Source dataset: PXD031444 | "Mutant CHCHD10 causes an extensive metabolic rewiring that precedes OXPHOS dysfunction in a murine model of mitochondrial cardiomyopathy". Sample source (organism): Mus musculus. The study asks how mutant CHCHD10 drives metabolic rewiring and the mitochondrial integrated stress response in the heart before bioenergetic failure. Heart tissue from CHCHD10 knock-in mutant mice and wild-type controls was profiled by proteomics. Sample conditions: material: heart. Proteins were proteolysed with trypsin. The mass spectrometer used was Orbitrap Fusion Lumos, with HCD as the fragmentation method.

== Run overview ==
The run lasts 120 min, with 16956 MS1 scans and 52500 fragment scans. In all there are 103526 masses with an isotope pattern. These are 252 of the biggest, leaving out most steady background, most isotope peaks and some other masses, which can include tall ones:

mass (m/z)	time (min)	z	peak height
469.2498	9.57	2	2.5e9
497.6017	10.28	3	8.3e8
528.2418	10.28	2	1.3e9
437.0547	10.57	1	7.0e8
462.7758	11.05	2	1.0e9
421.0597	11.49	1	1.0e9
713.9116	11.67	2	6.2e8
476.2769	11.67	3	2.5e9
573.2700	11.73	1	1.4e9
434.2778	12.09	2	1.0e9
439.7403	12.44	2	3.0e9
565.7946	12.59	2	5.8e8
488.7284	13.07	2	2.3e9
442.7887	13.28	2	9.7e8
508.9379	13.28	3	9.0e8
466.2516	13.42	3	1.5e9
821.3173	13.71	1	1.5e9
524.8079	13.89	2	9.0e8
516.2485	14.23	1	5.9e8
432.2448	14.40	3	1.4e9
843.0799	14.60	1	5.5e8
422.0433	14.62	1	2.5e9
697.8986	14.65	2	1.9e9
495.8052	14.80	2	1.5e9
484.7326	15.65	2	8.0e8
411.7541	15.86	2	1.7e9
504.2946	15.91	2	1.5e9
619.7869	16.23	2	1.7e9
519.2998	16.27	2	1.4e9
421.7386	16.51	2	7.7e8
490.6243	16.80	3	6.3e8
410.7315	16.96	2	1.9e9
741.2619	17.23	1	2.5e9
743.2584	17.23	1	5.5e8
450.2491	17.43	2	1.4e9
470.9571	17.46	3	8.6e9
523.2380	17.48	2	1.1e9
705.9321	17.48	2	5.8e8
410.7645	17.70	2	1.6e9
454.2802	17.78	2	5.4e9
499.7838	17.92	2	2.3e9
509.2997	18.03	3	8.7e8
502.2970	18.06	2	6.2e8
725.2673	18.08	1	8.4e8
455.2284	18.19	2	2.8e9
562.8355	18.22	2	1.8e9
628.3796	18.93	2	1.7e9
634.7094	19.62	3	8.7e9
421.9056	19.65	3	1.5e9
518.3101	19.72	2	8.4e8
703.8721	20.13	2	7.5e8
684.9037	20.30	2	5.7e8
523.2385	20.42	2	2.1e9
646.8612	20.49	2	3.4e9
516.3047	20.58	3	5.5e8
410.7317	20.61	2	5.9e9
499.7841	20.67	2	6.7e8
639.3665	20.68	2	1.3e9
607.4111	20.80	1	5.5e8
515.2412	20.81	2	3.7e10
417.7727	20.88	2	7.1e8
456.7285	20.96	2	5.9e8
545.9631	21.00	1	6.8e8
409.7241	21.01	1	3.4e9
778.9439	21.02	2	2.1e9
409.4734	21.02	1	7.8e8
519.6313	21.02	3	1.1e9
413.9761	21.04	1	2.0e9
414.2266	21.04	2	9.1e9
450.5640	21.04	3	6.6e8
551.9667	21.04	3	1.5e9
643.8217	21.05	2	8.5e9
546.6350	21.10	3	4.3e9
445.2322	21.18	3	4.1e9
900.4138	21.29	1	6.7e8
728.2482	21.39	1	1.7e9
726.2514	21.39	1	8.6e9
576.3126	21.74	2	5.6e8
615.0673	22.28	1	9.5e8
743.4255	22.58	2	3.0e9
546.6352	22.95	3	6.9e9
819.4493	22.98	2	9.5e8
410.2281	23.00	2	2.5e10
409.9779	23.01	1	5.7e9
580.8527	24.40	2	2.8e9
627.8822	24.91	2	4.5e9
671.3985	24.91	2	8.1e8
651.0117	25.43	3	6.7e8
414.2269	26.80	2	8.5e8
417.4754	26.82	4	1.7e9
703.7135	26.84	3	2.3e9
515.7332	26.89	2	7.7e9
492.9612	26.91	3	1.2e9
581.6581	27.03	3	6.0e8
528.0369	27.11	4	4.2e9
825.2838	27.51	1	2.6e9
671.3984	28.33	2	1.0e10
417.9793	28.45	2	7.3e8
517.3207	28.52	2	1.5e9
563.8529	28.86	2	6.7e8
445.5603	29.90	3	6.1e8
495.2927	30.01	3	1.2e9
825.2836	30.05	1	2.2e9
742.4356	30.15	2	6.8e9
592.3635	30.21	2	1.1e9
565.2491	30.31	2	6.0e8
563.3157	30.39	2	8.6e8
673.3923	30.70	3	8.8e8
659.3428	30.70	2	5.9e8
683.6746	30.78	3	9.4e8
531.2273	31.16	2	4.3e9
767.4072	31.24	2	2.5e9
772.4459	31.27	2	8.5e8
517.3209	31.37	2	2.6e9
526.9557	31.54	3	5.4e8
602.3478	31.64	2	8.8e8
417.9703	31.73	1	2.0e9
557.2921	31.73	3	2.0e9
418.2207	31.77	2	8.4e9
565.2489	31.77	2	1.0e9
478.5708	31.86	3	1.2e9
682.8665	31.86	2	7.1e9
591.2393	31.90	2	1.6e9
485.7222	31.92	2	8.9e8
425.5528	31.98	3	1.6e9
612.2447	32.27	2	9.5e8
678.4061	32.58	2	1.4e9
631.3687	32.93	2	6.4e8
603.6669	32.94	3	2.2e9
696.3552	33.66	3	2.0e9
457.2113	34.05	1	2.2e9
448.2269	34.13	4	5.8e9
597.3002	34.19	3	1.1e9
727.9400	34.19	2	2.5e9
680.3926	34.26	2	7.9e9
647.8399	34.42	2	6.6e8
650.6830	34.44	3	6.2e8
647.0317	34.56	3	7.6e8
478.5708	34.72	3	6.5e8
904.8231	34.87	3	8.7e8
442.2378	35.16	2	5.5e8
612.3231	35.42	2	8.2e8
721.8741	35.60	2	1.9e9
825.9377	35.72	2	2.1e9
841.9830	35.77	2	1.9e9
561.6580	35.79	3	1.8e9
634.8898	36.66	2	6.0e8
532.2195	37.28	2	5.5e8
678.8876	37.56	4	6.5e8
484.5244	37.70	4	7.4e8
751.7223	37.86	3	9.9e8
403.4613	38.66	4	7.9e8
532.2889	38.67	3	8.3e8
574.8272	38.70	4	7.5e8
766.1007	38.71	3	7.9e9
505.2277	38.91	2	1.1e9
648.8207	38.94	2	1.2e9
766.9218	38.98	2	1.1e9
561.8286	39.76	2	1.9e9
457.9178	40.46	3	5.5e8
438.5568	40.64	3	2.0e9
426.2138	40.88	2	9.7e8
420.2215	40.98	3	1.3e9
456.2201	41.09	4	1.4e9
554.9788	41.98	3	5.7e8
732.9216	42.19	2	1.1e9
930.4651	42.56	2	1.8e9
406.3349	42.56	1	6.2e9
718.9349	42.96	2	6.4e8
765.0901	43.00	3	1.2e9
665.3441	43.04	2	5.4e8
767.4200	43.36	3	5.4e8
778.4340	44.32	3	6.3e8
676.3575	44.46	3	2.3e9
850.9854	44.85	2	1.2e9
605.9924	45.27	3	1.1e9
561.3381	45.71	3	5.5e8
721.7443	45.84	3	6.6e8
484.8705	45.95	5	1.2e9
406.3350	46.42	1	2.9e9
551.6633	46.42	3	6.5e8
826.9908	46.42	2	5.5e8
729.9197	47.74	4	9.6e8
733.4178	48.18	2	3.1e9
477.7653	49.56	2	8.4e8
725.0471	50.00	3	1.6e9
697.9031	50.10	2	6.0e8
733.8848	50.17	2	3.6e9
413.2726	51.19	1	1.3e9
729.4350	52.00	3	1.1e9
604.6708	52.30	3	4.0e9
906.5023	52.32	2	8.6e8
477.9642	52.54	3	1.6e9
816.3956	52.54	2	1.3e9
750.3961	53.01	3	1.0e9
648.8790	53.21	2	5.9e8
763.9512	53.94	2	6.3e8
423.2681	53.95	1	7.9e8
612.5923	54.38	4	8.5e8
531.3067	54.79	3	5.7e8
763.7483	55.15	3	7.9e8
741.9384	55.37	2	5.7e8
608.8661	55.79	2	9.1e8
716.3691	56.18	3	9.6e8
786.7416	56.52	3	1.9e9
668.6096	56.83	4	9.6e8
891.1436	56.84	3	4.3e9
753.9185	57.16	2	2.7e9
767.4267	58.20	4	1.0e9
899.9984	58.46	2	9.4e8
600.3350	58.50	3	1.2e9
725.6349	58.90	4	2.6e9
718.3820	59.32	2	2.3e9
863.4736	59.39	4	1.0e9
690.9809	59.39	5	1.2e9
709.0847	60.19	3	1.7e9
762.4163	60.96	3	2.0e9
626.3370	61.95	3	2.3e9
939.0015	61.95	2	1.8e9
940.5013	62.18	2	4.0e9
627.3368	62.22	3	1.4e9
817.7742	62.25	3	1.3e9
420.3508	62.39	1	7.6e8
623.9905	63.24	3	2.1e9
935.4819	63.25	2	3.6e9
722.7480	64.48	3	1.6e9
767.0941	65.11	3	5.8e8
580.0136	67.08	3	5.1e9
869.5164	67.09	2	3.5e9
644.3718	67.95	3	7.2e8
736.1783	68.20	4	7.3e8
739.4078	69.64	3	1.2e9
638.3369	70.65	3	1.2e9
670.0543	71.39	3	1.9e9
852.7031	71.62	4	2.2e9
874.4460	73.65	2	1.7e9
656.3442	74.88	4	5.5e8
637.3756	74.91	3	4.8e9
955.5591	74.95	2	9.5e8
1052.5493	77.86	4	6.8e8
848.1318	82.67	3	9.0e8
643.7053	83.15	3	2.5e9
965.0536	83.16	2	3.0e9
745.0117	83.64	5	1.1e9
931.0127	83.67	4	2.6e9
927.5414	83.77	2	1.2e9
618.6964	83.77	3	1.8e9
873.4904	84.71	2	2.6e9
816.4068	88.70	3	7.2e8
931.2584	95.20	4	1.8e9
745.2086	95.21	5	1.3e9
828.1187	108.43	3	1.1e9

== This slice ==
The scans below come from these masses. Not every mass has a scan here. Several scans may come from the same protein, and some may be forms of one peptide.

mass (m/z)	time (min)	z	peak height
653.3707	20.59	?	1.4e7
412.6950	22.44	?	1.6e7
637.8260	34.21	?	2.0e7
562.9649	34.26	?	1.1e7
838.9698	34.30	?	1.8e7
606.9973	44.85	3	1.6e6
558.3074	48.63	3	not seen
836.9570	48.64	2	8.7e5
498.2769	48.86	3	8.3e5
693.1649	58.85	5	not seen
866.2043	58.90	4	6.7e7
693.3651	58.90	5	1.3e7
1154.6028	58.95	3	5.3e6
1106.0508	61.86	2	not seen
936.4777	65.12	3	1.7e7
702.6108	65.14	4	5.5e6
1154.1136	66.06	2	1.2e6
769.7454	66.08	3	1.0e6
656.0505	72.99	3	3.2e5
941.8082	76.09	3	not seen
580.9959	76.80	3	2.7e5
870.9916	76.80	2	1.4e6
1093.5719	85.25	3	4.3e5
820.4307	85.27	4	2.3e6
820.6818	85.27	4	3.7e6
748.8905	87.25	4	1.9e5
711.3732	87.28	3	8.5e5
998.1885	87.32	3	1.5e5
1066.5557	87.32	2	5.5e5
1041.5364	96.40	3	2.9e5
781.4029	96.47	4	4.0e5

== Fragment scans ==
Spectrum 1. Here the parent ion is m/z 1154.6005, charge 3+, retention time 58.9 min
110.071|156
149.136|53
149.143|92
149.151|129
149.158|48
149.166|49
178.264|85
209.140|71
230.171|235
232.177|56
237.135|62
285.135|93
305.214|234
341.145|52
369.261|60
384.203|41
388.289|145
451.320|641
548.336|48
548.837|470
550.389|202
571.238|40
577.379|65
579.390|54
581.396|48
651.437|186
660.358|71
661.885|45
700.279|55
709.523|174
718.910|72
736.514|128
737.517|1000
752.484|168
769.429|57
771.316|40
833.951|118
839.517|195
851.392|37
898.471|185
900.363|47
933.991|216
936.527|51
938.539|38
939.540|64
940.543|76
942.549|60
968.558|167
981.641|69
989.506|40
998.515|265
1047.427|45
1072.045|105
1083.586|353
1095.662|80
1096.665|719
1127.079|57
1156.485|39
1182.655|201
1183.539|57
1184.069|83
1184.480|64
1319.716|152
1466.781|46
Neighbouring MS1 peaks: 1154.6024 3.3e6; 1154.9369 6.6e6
Suggested sequence: (tmtpro)-K(tmtpro)PFDPENTEEAEFHVDESTTVK(tmtpro) - 0.99
Fragment ions: 737.517 = b1, 1096.665 = b4, 451.320 = y1, 548.837 = b4^2+, 1083.586 = y7, 998.515 = b12^2+, 305.214 = intact tag, 933.991 = b11^2+, 550.389 = y2, 1182.655 = y8, 839.517 = y5, 651.437 = y3, 898.471 = b10^2+, 709.523 = a1, 752.484 = y4, 968.558 = y6, 110.071 = Imm-H, 1319.716 = y9, 833.951 = b9^2+, 1072.045 = b13^2+, 285.135 = internal FH, 718.910 = b7^2+, 209.140 = internal HV-CO, 660.358 = y9^2+, 981.641 = b3, 237.135 = internal HV, 369.261 = b1^2+, 769.429 = b8^2+, 700.279 = internal PENTEE, 341.145 = internal PEN, 1466.781 = y10, 661.885 = b6^2+, 384.203 = internal FHV, 989.506 = b12-H2O^2+, 571.238 = internal PENTE

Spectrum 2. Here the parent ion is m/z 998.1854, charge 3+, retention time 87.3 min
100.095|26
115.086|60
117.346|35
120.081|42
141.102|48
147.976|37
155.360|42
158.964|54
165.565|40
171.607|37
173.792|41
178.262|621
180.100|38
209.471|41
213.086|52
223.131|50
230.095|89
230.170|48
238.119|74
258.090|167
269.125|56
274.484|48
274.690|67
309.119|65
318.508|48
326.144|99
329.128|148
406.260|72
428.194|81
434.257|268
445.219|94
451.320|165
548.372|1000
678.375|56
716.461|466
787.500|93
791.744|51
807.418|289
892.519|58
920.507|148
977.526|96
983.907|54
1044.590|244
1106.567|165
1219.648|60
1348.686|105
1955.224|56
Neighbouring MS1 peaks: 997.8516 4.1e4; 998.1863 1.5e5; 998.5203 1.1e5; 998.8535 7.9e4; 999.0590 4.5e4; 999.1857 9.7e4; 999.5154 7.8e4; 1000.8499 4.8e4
Suggested sequence: (tmtpro)-EPFELGELEQPNGGFPC(cam)APAPK(tmtpro) - 0.99
Fragment ions: 548.372 = y2, 716.461 = y4, 807.418 = b4, 434.257 = b1, 1044.590 = y7, 258.090 = internal PC(cam), 451.320 = y1, 1106.567 = b7, 329.128 = internal PC(cam)A, 920.507 = b5, 1348.686 = b9, 326.144 = internal PNGG, 977.526 = b6, 787.500 = y5, 230.095 = internal PC(cam)-CO, 406.260 = a1, 274.690 = y2^2+, 1219.648 = b8, 269.125 = internal PNG, 678.375 = b3, 120.081 = Imm-F

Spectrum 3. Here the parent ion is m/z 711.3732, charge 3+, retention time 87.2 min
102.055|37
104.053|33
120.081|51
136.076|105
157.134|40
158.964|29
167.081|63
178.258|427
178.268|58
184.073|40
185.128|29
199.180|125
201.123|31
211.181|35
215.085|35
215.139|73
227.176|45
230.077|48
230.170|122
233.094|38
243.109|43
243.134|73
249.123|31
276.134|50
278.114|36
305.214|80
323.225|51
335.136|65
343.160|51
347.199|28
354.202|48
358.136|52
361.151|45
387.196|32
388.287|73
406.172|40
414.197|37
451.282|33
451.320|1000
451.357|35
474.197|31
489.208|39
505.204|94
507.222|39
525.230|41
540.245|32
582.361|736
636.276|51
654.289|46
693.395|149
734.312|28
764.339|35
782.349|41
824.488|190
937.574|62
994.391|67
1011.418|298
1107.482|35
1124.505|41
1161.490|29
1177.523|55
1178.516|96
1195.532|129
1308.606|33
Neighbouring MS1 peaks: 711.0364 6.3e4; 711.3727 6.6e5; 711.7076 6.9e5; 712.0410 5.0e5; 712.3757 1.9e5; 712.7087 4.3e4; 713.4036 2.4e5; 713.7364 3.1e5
Suggested sequence: YNGATFQNDIALIEMK(tmtpro) - 0.99
Fragment ions: 451.320 = y1, 582.361 = y2, 1011.418 = b9, 824.488 = y4, 693.395 = y3-H2O, 1195.532 = b11, 199.180 = internal LI-CO, 136.076 = Imm-Y, 1178.516 = b11-NH3, 505.204 = internal FQND, 305.214 = intact tag, 243.134 = internal IE, 215.139 = internal IE-CO, 994.391 = b9-NH3, 335.136 = b3, 937.574 = y5, 1177.523 = b11-H2O, 358.136 = internal QND, 636.276 = b6-H2O, 343.160 = internal NDI, 120.081 = Imm-F, 276.134 = internal FQ, 230.077 = internal ND, 654.289 = b6, 227.176 = internal LI, 243.109 = internal QN, 1124.505 = b10, 782.349 = b7, 157.134 = internal IA-CO, 406.172 = b4, 489.208 = b5-H2O, 507.222 = b5, 414.197 = internal NDIA, 102.055 = Imm-E, 278.114 = b2, 1107.482 = b10-NH3, 764.339 = b7-H2O, 104.053 = Imm-M, 249.123 = internal TF, 185.128 = internal IA, 347.199 = y3-H2O^2+

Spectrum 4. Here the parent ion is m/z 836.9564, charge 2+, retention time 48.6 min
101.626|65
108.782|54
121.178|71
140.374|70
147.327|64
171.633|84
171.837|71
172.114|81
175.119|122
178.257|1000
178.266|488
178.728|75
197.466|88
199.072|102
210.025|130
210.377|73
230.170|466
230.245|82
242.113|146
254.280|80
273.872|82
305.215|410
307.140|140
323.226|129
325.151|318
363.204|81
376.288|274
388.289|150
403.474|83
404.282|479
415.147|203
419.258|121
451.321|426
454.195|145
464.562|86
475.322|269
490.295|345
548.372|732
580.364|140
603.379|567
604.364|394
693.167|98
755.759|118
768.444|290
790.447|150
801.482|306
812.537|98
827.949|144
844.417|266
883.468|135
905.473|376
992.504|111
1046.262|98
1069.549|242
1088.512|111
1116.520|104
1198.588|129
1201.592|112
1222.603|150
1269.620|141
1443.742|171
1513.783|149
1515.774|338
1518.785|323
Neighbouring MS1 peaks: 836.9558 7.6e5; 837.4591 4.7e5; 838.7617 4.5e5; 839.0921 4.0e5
Suggested sequence: (tmtpro)-VAEWDSTEK(tmtpro) - 0.99
Fragment ions: 404.282 = b1, 451.321 = y1, 305.215 = intact tag, 604.364 = b3, 905.473 = b5, 768.444 = y4, 376.288 = a1, 475.322 = b2, 1069.549 = y6, 1222.603 = b8, 790.447 = b4, 827.949 = precursor-H2O^2+, 1269.620 = y8, 580.364 = y2, 883.468 = y5, 1198.588 = y7, 992.504 = b6

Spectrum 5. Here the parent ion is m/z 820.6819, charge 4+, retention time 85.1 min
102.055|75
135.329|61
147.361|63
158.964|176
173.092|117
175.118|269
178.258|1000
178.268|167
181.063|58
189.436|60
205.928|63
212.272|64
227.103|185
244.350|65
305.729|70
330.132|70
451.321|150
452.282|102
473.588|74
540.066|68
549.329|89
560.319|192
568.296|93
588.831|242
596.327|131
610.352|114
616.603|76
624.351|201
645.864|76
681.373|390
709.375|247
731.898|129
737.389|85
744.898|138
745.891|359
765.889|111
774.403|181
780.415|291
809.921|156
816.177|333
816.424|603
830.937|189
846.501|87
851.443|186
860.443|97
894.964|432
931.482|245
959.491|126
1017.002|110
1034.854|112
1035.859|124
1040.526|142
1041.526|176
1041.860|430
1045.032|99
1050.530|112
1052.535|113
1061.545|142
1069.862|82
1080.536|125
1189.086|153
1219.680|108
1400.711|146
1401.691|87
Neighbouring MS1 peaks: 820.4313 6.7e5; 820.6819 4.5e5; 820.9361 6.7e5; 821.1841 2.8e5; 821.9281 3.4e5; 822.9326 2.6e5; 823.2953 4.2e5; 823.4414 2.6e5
Suggested sequence: (tmtpro)-RLSLESEGANEGATAAPELSALEEAFRR as its M+1 isotope - 0.99
Fragment ions: 816.424 = precursor-NH3^4+ 13C, 894.964 = y17^2+, 681.373 = b10^2+, 745.891 = b11^2+, 816.177 = precursor-NH3^4+, 780.415 = y14^2+, 175.118 = y1, 709.375 = y12^2+, 931.482 = b16^2+, 588.831 = b8^2+, 624.351 = b9^2+, 560.319 = b7^2+, 830.937 = y15^2+, 851.443 = b14-H2O^2+, 227.103 = internal PE, 774.403 = b12^2+, 809.921 = b13^2+, 1400.711 = y12-NH3, 1061.545 = y9-NH3, 744.898 = y13^2+, 596.327 = y10^2+, 959.491 = y18^2+, 1080.536 = y21^2+, 173.092 = internal AT, 765.889 = b12-NH3^2+, 452.282 = b5^2+, 860.443 = b14^2+, 549.329 = y4, 102.055 = Imm-E, 330.132 = internal EEA

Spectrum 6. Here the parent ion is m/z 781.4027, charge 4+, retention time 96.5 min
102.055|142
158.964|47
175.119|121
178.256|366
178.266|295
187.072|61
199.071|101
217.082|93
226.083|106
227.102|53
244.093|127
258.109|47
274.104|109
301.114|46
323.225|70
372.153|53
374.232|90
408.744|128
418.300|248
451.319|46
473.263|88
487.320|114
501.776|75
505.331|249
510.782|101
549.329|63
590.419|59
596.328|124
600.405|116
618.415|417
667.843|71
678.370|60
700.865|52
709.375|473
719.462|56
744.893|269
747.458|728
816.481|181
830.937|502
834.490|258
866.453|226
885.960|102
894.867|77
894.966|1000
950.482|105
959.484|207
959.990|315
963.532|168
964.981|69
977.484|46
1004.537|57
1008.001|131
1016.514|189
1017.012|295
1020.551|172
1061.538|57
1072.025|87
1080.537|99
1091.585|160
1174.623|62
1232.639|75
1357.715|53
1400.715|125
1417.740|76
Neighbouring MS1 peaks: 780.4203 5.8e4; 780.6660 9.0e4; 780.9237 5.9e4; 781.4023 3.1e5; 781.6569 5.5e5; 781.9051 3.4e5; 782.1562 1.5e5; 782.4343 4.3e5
Suggested sequence: (tmtpro)-LSLESEGANEGATAAPELSALEEAFRR - 0.99
Fragment ions: 894.966 = y17^2+, 747.458 = b4, 830.937 = y15^2+, 709.375 = y12^2+, 618.415 = b3, 959.990 = y18^2+ 13C, 1017.012 = y19^2+ 13C, 744.893 = y13^2+, 834.490 = b5, 505.331 = b2, 418.300 = b1, 866.453 = y16^2+, 959.484 = y18^2+, 1016.514 = y19^2+, 816.481 = b5-H2O, 1020.551 = b7, 963.532 = b6, 1091.585 = b8, 102.055 = Imm-E, 1008.001 = y19-NH3^2+, 244.093 = internal NE, 1400.715 = y12-NH3, 596.328 = y10^2+, 175.119 = y1, 600.405 = b3-H2O, 487.320 = b2-H2O, 274.104 = internal SEG, 226.083 = internal NE-H2O, 950.482 = y18-H2O^2+, 885.960 = y17-H2O^2+, 199.071 = internal ES-H2O, 1080.537 = y21^2+, 217.082 = internal ES, 1072.025 = y21-NH3^2+, 1417.740 = y12, 549.329 = y4, 1174.623 = y10-NH3, 187.072 = internal EG, 678.370 = y5, 590.419 = a3, 1061.538 = y9-NH3, 719.462 = a4, 227.102 = internal PE, 372.153 = internal EGAN, 700.865 = y12-NH3^2+, 258.109 = internal EGA, 301.114 = internal NEG

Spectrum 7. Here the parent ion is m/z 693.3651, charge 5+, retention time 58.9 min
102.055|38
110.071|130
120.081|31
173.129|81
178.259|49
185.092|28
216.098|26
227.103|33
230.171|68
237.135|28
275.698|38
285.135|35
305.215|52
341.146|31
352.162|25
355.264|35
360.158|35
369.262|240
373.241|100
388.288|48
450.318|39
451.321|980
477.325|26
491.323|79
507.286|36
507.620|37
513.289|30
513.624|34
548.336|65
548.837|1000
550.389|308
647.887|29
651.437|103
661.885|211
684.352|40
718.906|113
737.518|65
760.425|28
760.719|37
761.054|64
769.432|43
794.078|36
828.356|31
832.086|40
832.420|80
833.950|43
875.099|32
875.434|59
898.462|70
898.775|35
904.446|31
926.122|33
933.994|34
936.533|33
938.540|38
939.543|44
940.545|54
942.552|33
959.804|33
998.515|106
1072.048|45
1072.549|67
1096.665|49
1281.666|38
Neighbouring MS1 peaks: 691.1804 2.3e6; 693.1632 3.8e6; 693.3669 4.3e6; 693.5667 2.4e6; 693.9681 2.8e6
Suggested sequence: (tmtpro)-K(tmtpro)PFDPENTEEAEFHVDESTTVK(tmtpro) as its M+1 isotope - 0.99
Fragment ions: 548.837 = b4^2+, 451.321 = y1, 550.389 = y2, 369.262 = b1^2+, 661.885 = b6^2+, 110.071 = Imm-H, 718.906 = b7^2+, 998.515 = b12^2+, 651.437 = y3, 832.420 = b16^3+ 13C, 491.323 = b3^2+, 1072.549 = b13^2+ 13C, 737.518 = b1, 761.054 = b14^3+ 13C, 875.434 = b17^3+ 13C, 305.215 = intact tag, 1096.665 = b4, 1072.048 = b13^2+, 833.950 = b9^2+, 769.432 = b8^2+, 832.086 = b16^3+, 275.698 = y2^2+, 102.055 = Imm-E, 760.719 = b14^3+, 285.135 = internal FH, 360.158 = internal PFD, 933.994 = b11^2+, 227.103 = internal PE, 875.099 = b17^3+, 120.081 = Imm-F, 341.146 = internal PEN, 760.425 = b8-H2O^2+, 237.135 = internal HV, 216.098 = internal NT, 352.162 = internal HVD

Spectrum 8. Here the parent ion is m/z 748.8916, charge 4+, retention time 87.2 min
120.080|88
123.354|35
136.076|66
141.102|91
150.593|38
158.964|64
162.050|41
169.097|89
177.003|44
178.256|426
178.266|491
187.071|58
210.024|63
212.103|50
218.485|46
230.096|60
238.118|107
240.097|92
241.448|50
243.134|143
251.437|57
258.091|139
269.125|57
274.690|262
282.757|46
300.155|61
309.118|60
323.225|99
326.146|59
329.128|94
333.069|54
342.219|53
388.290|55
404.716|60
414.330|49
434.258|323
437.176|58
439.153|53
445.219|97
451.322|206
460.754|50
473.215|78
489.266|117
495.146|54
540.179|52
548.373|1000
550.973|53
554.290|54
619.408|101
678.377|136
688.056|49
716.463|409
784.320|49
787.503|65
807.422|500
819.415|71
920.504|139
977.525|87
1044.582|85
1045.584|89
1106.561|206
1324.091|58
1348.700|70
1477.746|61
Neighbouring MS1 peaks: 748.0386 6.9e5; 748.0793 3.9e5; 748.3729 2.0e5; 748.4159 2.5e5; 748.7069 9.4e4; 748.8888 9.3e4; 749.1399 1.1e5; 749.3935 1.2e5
The same neutral mass as scan 2, at another charge and at about the same time. Shared peaks include scan 2's b7, b9, y1, y2, y2^2+, y4, y5 and y7.
Suggested sequence: (tmtpro)-EPFELGELEQPNGGFPC(cam)APAPK(tmtpro) - 0.99
Fragment ions: 548.373 = y2, 807.422 = b4, 716.463 = y4, 434.258 = b1, 274.690 = y2^2+, 1106.561 = b7, 451.322 = y1, 243.134 = internal EL, 258.091 = internal PC(cam), 920.504 = b5, 678.377 = b3, 619.408 = y3, 329.128 = internal PC(cam)A, 141.102 = internal AP-CO, 1045.584 = y7 13C, 169.097 = internal AP, 120.080 = Imm-F, 977.525 = b6, 1044.582 = y7, 473.215 = internal PNGGF, 1348.700 = b9, 787.503 = y5, 300.155 = internal ELG, 230.096 = internal PC(cam)-CO, 326.146 = internal PNGG, 187.071 = internal GE, 269.125 = internal PNG, 212.103 = internal PN

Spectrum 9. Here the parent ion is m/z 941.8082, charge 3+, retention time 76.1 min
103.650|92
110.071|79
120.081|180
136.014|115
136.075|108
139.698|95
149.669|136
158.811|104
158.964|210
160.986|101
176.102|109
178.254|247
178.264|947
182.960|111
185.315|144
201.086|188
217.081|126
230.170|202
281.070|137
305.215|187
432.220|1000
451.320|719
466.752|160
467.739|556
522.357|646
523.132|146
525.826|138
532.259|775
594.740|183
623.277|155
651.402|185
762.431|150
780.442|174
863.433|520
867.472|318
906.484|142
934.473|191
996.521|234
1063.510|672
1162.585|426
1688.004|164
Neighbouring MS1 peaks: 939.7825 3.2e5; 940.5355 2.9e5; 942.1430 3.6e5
Suggested sequence: (tmtpro)-NH(ox)YQAEVFSVNFAESEEAK(tmtpro) - 0.70
Fragment ions: 432.220 = b4^2+, 532.259 = b6^2+, 451.320 = y1, 1063.510 = b6, 522.357 = y2, 467.739 = b5^2+, 863.433 = b4, 1162.585 = b7, 867.472 = y5, 996.521 = y6, 934.473 = b5, 201.086 = internal AE, 305.215 = intact tag, 651.402 = y3, 120.081 = Imm-F, 780.442 = y4, 762.431 = y4-H2O, 217.081 = internal ES, 136.075 = Imm-Y, 110.071 = Imm-H

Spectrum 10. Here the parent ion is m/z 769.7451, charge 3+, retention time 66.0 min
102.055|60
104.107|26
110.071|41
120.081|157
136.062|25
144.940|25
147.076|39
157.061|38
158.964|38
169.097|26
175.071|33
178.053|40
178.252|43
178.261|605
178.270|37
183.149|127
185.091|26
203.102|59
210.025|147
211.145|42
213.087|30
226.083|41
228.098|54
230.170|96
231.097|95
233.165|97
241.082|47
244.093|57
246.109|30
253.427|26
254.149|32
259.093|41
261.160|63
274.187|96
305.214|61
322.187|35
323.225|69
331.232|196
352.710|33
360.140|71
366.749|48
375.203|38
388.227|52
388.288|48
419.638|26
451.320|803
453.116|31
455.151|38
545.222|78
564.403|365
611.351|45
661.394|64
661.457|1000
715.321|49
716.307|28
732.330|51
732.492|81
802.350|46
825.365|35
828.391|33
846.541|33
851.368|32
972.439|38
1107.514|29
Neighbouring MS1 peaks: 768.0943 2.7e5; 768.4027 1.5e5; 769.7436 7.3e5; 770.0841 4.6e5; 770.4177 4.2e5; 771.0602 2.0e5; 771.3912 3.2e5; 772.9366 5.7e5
Suggested sequence: IFNNGADLSGITEENAPLK(tmtpro) - 0.90
Fragment ions: 661.457 = y3, 451.320 = y1, 564.403 = y2, 331.232 = y3^2+, 120.081 = Imm-F, 183.149 = internal PL-CO, 233.165 = a2, 231.097 = internal TE, 732.492 = y4, 360.140 = internal TEE, 261.160 = b2, 305.214 = intact tag, 102.055 = Imm-E, 203.102 = internal TE-CO, 244.093 = internal EN, 732.330 = b7, 366.749 = y4^2+, 241.082 = internal EE-H2O, 211.145 = internal PL, 259.093 = internal EE, 226.083 = internal EN-H2O, 375.203 = b3, 972.439 = b10-NH3, 846.541 = y5, 828.391 = b8-NH3, 213.087 = internal TE-H2O, 169.097 = internal AP

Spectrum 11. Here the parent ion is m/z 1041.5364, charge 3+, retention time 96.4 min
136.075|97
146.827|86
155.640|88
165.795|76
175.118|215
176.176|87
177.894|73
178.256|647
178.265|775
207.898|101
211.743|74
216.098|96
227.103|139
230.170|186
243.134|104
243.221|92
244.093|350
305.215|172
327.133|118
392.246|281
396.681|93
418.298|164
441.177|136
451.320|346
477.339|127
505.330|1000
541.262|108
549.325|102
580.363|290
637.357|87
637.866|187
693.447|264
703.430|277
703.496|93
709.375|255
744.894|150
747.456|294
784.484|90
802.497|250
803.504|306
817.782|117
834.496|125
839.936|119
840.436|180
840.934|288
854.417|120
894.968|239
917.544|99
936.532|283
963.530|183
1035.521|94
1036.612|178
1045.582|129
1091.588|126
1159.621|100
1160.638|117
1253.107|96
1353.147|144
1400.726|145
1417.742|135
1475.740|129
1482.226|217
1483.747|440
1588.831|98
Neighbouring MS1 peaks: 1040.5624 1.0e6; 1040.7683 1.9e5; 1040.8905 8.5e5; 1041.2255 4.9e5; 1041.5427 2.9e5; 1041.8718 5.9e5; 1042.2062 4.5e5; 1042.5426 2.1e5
The same neutral mass as scan 6, in a different charge state and at about the same time. Shared peaks include scan 6's b6, b8, y1, y4, y12, y12^2+, y13^2+ and y17^2+.
Suggested sequence: (tmtpro)-LSLESEGANEGATAAPELSALEEAFRR - 0.90
Fragment ions: 505.330 = b2, 747.456 = b4, 709.375 = y12^2+, 894.968 = y17^2+, 175.118 = y1, 963.530 = b6, 305.215 = intact tag, 418.298 = b1, 744.894 = y13^2+, 1400.726 = y12-NH3, 1353.147 = y26^2+, 1417.742 = y12, 477.339 = a2, 1091.588 = b8, 834.496 = b5, 549.325 = y4, 1035.521 = precursor-H2O^3+
Probably mixed in: (tmtpro)-SIPTVNENLENYYLEVNELEK(tmtpro) (3+, m/z 1040.22): 451.320 = y1, 580.363 = y2, 693.447 = y3, 703.430 = b4, 802.497 = b5, 936.532 = y5, 1045.582 = b7, 1159.621 = b8

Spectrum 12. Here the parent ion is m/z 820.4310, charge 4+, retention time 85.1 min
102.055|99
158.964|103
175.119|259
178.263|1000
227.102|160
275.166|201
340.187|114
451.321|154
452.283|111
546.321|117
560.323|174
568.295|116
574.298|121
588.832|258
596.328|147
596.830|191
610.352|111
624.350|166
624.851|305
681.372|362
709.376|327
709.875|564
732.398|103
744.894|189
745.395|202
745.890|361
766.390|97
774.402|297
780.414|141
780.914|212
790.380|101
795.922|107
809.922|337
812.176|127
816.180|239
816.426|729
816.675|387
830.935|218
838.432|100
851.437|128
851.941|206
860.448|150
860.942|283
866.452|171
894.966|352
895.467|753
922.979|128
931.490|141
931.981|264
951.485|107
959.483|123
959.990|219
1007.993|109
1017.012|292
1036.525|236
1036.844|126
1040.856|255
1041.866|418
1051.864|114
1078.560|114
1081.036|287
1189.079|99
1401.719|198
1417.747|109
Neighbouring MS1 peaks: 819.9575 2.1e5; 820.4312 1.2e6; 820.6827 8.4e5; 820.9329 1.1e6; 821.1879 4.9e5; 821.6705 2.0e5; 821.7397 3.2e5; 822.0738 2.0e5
Relative to scan 11, the neutral mass is about 156.11 Da heavier. Shared peaks include that scan's y1, y12, y12^2+, y13^2+ and y17^2+.
Suggested sequence: (tmtpro)-RLSLESEGANEGATAAPELSALEEAFRR - 0.99
Fragment ions: 895.467 = y17^2+ 13C, 816.426 = precursor-NH3^4+ 13C, 816.675 = precursor-NH3^4+ 13C2, 681.372 = b10^2+, 745.890 = b11^2+, 894.966 = y17^2+, 809.922 = b13^2+, 709.376 = y12^2+, 774.402 = b12^2+, 175.119 = y1, 588.832 = b8^2+, 816.180 = precursor-NH3^4+, 959.990 = y18^2+ 13C, 830.935 = y15^2+, 780.914 = y14^2+ 13C, 851.941 = b14-NH3^2+, 745.395 = y13^2+ 13C, 275.166 = y4^2+, 596.830 = y10^2+ 13C, 744.894 = y13^2+, 560.323 = b7^2+, 866.452 = y16^2+, 624.350 = b9^2+, 860.448 = b14^2+, 596.328 = y10^2+, 931.490 = b16^2+, 780.414 = y14^2+, 922.979 = b16-NH3^2+, 851.437 = b14-H2O^2+, 959.483 = y18^2+, 1078.560 = y9, 340.187 = internal PEL, 452.283 = b5^2+, 1417.747 = y12, 1007.993 = y19-NH3^2+, 790.380 = y6-NH3, 102.055 = Imm-E

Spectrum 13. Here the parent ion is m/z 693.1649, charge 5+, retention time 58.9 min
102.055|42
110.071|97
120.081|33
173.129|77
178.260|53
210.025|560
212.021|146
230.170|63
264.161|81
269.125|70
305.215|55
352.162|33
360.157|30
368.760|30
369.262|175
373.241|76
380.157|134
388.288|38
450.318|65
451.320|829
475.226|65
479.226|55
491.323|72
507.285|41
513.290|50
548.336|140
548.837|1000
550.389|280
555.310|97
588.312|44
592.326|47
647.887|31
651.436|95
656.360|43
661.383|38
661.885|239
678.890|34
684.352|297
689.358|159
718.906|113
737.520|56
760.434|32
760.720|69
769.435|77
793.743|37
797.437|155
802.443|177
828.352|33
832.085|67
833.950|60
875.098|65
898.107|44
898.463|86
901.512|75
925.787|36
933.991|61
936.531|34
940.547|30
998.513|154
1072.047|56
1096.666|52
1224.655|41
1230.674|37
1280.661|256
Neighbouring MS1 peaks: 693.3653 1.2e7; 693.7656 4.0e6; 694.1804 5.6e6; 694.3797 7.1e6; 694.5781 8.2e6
Same neutral mass as scan 1, at another charge and at about the same time. Shared peaks include scan 1's b8^2+, b9^2+, b11^2+, b12^2+, b13^2+, y1, y2 and y3.
Suggested sequence: (tmtpro)-K(tmtpro)PFDPENTEEAEFHVDESTTVK(tmtpro) - 0.99
Fragment ions: 548.837 = b4^2+, 451.320 = y1, 550.389 = y2, 661.885 = b6^2+, 369.262 = b1^2+, 998.513 = b12^2+, 718.906 = b7^2+, 110.071 = Imm-H, 651.436 = y3, 769.435 = b8^2+, 491.323 = b3^2+, 760.720 = b14^3+, 832.085 = b16^3+, 875.098 = b17^3+, 933.991 = b11^2+, 833.950 = b9^2+, 737.520 = b1, 1072.047 = b13^2+, 305.215 = intact tag, 1096.666 = b4, 102.055 = Imm-E, 793.743 = b15^3+, 120.081 = Imm-F, 352.162 = internal HVD, 360.157 = internal PFD

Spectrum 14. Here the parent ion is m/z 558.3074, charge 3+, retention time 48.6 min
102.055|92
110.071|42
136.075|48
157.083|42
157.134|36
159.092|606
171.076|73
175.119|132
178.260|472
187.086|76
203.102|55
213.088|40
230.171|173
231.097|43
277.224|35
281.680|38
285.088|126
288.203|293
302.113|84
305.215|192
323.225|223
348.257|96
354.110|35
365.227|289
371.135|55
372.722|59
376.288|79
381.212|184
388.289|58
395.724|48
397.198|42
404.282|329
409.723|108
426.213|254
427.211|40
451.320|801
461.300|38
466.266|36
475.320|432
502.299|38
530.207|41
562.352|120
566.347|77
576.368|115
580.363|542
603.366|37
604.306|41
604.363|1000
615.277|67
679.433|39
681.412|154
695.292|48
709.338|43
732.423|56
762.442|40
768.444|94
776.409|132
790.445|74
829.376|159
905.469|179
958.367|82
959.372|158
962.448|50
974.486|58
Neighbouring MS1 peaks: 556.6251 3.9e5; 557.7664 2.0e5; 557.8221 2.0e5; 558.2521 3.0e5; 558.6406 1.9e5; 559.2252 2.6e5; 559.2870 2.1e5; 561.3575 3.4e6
Same neutral mass as scan 4, at another charge and at about the same time. Recurring here: that scan's b1, b2, b3, b4, b5, y1, y2 and y4.
Suggested sequence: (tmtpro)-VAEWDSTEK(tmtpro) - 0.99
Fragment ions: 604.363 = b3, 451.320 = y1, 159.092 = Imm-W, 580.363 = y2, 475.320 = b2, 404.282 = b1, 305.215 = intact tag, 905.469 = b5, 681.412 = y3, 562.352 = y2-H2O, 576.368 = a3, 768.444 = y4, 102.055 = Imm-E, 302.113 = internal WD, 376.288 = a1, 790.445 = b4, 974.486 = b6-H2O, 203.102 = internal TE-CO, 231.097 = internal TE, 213.088 = internal TE-H2O, 762.442 = a4, 281.680 = y2-H2O^2+

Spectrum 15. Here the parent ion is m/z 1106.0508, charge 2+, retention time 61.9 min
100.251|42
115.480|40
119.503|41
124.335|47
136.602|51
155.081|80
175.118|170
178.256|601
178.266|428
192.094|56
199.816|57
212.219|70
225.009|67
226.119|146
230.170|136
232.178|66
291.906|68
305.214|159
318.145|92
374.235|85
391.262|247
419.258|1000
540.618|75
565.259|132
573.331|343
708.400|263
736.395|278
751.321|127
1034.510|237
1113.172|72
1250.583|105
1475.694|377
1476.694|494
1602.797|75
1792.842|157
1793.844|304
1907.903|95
Suggested sequence: (tmtpro)-NPGYPQSEGLLGEC(cam)MVR - 0.99
Fragment ions: 419.258 = b1, 1476.694 = y13 13C, 1475.694 = y13, 573.331 = b3, 1793.844 = y16 13C, 736.395 = b4, 708.400 = a4, 391.262 = a1, 1034.510 = y9, 175.118 = y1, 305.214 = intact tag, 1792.842 = y16, 226.119 = internal PQ, 565.259 = y4, 751.321 = y6, 1250.583 = y11, 318.145 = internal PGY, 155.081 = internal PG

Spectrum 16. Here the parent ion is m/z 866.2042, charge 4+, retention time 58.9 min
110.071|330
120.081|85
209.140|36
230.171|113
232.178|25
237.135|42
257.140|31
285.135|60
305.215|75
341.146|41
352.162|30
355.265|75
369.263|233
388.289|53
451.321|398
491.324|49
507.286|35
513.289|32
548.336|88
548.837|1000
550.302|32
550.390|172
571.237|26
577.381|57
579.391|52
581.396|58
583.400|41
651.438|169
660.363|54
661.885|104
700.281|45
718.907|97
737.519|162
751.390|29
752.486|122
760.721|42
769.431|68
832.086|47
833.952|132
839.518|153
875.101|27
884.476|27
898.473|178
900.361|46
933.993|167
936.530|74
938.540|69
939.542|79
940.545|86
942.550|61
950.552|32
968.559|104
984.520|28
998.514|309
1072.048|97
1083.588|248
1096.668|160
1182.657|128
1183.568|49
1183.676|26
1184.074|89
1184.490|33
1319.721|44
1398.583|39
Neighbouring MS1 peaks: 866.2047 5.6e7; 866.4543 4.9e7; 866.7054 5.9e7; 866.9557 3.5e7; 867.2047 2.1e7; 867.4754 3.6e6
Same neutral mass as scan 13, in a different charge state and at about the same time. Shared peaks include scan 13's b12^2+, b13^2+, b14^3+, b16^3+, b17^3+, y1, y2 and y3.
Suggested sequence: (tmtpro)-K(tmtpro)PFDPENTEEAEFHVDESTTVK(tmtpro) - 0.99
Fragment ions: 548.837 = b4^2+, 451.321 = y1, 110.071 = Imm-H, 998.514 = b12^2+, 1083.588 = y7, 369.263 = b1^2+, 898.473 = b10^2+, 550.390 = y2, 651.438 = y3, 933.993 = b11^2+, 737.519 = b1, 1096.668 = b4, 839.518 = y5, 833.952 = b9^2+, 1182.657 = y8, 752.486 = y4, 968.559 = y6, 661.885 = b6^2+, 718.907 = b7^2+, 1072.048 = b13^2+, 1184.074 = y18^2+ 13C, 120.081 = Imm-F, 305.215 = intact tag, 769.431 = b8^2+, 285.135 = internal FH, 660.363 = y9^2+, 1183.568 = y18^2+, 491.324 = b3^2+, 832.086 = b16^3+, 700.281 = internal PENTEE, 1319.721 = y9, 760.721 = b14^3+, 237.135 = internal HV, 341.146 = internal PEN, 209.140 = internal HV-CO, 950.552 = y6-H2O, 257.140 = internal FH-CO, 352.162 = internal HVD, 875.101 = b17^3+, 571.237 = internal PENTE

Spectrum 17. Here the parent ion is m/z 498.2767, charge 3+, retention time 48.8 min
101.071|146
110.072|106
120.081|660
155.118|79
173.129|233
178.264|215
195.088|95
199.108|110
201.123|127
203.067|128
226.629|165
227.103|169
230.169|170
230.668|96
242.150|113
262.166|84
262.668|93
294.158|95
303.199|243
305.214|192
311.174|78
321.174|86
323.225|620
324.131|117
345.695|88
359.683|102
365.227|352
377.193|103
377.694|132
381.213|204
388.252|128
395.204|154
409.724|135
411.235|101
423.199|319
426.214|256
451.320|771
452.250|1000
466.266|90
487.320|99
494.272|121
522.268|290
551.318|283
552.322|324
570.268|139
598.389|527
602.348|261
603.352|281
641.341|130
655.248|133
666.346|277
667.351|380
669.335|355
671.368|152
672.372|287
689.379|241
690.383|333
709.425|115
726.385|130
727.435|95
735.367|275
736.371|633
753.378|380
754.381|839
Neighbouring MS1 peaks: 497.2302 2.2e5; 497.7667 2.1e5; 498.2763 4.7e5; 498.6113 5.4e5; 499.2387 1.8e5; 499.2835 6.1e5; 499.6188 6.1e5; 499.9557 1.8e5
Suggested sequence: VEGHVFPEFK(tmtpro) - 0.99
Fragment ions: 451.320 = y1, 120.081 = Imm-F, 598.389 = y2, 669.335 = b6, 423.199 = b4, 522.268 = b5, 305.214 = intact tag, 395.204 = a4, 641.341 = a6, 201.123 = a2, 494.272 = a5, 324.131 = internal EGH, 709.425 = y3-H2O, 110.072 = Imm-H, 294.158 = internal GHV, 727.435 = y3

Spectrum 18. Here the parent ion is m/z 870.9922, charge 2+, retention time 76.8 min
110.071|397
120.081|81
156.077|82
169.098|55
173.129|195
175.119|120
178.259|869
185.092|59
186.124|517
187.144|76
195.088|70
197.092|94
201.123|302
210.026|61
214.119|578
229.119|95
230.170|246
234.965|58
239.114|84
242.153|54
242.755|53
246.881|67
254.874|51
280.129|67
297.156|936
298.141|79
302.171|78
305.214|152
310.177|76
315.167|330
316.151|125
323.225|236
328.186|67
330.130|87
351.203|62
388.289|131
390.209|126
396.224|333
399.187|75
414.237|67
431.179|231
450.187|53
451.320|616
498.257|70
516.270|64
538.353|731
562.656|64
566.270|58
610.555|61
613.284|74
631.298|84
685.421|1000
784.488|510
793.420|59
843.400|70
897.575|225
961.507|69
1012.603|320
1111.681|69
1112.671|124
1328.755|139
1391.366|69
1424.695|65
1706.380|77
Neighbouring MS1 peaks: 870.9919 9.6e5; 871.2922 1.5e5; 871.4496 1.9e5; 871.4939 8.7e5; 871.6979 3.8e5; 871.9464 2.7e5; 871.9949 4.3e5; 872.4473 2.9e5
Suggested sequence: NVTVTDVDIVFSK(tmtpro) - 0.99
Fragment ions: 685.421 = y3, 297.156 = b3-H2O, 538.353 = y2, 451.320 = y1, 214.119 = b2, 186.124 = a2, 784.488 = y4, 396.224 = b4-H2O, 315.167 = b3, 1012.603 = y6, 201.123 = internal VT, 431.179 = internal TDVD, 897.575 = y5, 173.129 = internal VT-CO, 305.214 = intact tag, 316.151 = internal VTD, 229.119 = internal DI, 197.092 = b2-NH3, 330.130 = internal DVD, 120.081 = Imm-F, 298.141 = b3-NH3, 302.171 = internal TVT, 613.284 = b6-NH3, 498.257 = b5-NH3, 1111.681 = y7, 414.237 = b4, 328.186 = internal VDI

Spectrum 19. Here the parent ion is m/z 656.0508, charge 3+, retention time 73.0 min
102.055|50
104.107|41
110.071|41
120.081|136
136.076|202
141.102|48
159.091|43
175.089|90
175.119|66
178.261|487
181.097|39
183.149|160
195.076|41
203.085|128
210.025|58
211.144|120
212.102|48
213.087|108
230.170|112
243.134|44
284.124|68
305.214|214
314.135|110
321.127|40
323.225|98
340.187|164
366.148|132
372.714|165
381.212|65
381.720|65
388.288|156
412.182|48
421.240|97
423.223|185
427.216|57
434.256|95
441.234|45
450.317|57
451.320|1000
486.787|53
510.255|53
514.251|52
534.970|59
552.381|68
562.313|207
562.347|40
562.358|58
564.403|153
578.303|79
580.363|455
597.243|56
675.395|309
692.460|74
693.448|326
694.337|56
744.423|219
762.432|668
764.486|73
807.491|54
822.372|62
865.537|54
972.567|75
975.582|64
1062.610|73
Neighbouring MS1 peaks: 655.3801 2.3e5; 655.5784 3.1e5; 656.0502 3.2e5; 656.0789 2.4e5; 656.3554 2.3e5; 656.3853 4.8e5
Suggested sequence: (tmtpro)-EQISPLETALEK(tmtpro) - 0.99
Fragment ions: 451.320 = y1, 762.432 = b4, 580.363 = y2, 693.448 = y3, 675.395 = b3, 744.423 = b4-H2O, 305.214 = intact tag, 562.313 = b2, 340.187 = internal PLE, 183.149 = internal PL-CO, 211.144 = internal PL, 434.256 = b1, 972.567 = b6, 764.486 = y4, 427.216 = internal SPLE, 865.537 = y5, 102.055 = Imm-E, 441.234 = internal PLET, 243.134 = internal LE, 562.347 = y2-H2O

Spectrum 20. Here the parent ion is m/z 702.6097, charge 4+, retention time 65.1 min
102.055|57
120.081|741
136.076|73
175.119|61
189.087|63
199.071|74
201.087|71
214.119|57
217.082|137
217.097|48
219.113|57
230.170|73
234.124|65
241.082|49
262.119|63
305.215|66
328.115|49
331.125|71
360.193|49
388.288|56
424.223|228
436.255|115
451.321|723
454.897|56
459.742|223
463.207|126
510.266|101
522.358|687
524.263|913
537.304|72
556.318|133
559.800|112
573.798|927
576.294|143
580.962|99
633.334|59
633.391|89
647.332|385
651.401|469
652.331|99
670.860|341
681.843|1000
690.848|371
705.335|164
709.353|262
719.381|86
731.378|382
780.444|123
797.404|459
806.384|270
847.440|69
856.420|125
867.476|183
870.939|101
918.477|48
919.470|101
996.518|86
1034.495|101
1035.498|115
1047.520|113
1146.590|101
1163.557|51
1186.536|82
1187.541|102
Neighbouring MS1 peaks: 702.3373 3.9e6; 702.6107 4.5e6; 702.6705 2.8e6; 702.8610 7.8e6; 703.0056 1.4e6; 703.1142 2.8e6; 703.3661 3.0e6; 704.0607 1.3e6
Suggested sequence: (tmtpro)-NHYQAEVFSVNFAESEEAK(tmtpro) - 0.99
Fragment ions: 681.843 = b9-H2O^2+, 573.798 = b7^2+, 524.263 = b6^2+, 120.081 = Imm-F, 451.321 = y1, 522.358 = y2, 651.401 = y3, 797.404 = b11^2+, 647.332 = b8^2+, 731.378 = b10-H2O^2+, 690.848 = b9^2+, 424.223 = b4^2+, 459.742 = b5^2+, 867.476 = y5, 217.082 = internal ES, 556.318 = b2, 780.444 = y4, 1047.520 = b6, 870.939 = b12^2+, 1146.590 = b7, 633.391 = y3-H2O, 719.381 = b3, 996.518 = y6, 199.071 = internal ES-H2O, 136.076 = Imm-Y, 201.087 = internal AE, 847.440 = b4, 305.215 = intact tag, 234.124 = internal NF-CO, 189.087 = internal ES-CO, 262.119 = internal NF, 102.055 = Imm-E, 219.113 = internal FA, 214.119 = internal VN, 360.193 = b3^2+, 918.477 = b5

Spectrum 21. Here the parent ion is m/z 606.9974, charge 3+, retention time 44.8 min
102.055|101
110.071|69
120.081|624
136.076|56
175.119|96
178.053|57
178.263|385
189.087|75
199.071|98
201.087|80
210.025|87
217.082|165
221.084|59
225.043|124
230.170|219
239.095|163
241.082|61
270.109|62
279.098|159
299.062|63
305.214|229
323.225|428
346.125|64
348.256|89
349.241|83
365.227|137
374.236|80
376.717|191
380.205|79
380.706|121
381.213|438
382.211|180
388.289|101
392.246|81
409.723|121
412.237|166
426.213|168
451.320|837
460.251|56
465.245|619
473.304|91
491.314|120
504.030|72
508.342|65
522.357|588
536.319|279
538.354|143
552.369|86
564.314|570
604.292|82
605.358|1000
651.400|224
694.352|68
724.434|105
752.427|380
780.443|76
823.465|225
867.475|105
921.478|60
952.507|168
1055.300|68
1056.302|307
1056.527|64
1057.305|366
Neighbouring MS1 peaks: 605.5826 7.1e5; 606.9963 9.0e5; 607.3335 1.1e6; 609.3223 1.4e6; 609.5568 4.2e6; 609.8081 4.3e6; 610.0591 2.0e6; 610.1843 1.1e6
Against scan 20, the neutral mass is about 988.44 Da lighter. The peaks in common include scan 20's y1, y2, y3, y4 and y5.
Suggested sequence: (tmtpro)-SVNFAESEEAK(tmtpro) - 0.99
Fragment ions: 605.358 = b3, 451.320 = y1, 120.081 = Imm-F, 522.357 = y2, 752.427 = b4, 305.214 = intact tag, 823.465 = b5, 651.400 = y3, 382.211 = y4-NH3^2+, 952.507 = b6, 491.314 = b2, 867.475 = y5, 724.434 = a4, 102.055 = Imm-E, 473.304 = b2-H2O, 392.246 = b1, 780.443 = y4, 346.125 = internal ESE

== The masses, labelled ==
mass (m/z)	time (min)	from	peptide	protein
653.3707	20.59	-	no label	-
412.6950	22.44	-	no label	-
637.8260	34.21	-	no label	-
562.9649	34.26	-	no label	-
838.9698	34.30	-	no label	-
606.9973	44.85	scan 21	(tmtpro)-SVNFAESEEAK(tmtpro)	Serpina1a (or a close relative)
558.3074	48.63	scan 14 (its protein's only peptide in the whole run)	(tmtpro)-VAEWDSTEK(tmtpro)	Arhgef10l (rests on one peptide)
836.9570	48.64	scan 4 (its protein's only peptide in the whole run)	(tmtpro)-VAEWDSTEK(tmtpro)	Arhgef10l (rests on one peptide)
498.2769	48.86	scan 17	VEGHVFPEFK(tmtpro)	Hgs
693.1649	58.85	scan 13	(tmtpro)-K(tmtpro)PFDPENTEEAEFHVDESTTVK(tmtpro)	Serpina1a (or a close relative)
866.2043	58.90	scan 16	(tmtpro)-K(tmtpro)PFDPENTEEAEFHVDESTTVK(tmtpro)	Serpina1a (or a close relative)
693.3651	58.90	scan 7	(tmtpro)-K(tmtpro)PFDPENTEEAEFHVDESTTVK(tmtpro) as its M+1 isotope	Serpina1a (or a close relative)
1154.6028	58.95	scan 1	(tmtpro)-K(tmtpro)PFDPENTEEAEFHVDESTTVK(tmtpro)	Serpina1a (or a close relative)
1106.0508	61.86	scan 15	(tmtpro)-NPGYPQSEGLLGEC(cam)MVR	Sh3gl1
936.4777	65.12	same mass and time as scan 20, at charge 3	(tmtpro)-NHYQAEVFSVNFAESEEAK(tmtpro)	Serpina1a (or a close relative)
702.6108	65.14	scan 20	(tmtpro)-NHYQAEVFSVNFAESEEAK(tmtpro)	Serpina1a (or a close relative)
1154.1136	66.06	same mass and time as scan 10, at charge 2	IFNNGADLSGITEENAPLK(tmtpro)	Serpina1a (or a close relative)
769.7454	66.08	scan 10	IFNNGADLSGITEENAPLK(tmtpro)	Serpina1a (or a close relative)
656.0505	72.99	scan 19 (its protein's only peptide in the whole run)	(tmtpro)-EQISPLETALEK(tmtpro)	Rad50 (rests on one peptide)
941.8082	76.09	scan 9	(tmtpro)-NH(ox)YQAEVFSVNFAESEEAK(tmtpro) (uncertain)	Serpina1a (or a close relative), if the peptide is right
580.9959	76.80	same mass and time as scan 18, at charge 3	NVTVTDVDIVFSK(tmtpro)	Tppp
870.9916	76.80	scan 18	NVTVTDVDIVFSK(tmtpro)	Tppp
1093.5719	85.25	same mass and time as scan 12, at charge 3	(tmtpro)-RLSLESEGANEGATAAPELSALEEAFRR	Tppp
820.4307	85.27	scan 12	(tmtpro)-RLSLESEGANEGATAAPELSALEEAFRR	Tppp
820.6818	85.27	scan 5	(tmtpro)-RLSLESEGANEGATAAPELSALEEAFRR as its M+1 isotope	Tppp
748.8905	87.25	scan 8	(tmtpro)-EPFELGELEQPNGGFPC(cam)APAPK(tmtpro)	Sh3gl1
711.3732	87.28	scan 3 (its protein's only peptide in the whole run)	YNGATFQNDIALIEMK(tmtpro)	Cfi (rests on one peptide)
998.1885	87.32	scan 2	(tmtpro)-EPFELGELEQPNGGFPC(cam)APAPK(tmtpro)	Sh3gl1
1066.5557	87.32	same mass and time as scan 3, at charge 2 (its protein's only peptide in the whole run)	YNGATFQNDIALIEMK(tmtpro)	Cfi (rests on one peptide)
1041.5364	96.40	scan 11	(tmtpro)-LSLESEGANEGATAAPELSALEEAFRR	Tppp
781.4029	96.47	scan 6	(tmtpro)-LSLESEGANEGATAAPELSALEEAFRR	Tppp

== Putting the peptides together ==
- Scans 1, 7, 10, 13, 16, 20 and 21: 4 peptides of Alpha-1-antitrypsin 1-1 (Serpina1a, P07758). These scans cover residues 154-172, 214-235 and 329-347 of its 413 residues. Each could also come from a close relative. Scan 9 may belong here too.
- Scans 2, 8 and 15: 2 peptides of Endophilin-A2 (Sh3gl1, Q62419). These scans cover residues 83-99 and 261-282 of its 368 residues.
- Scans 5, 6, 11, 12 and 18: 3 peptides of Tubulin polymerization-promoting protein (Tppp, Q7TQD2). These scans cover residues 29-56 and 89-101 of its 218 residues.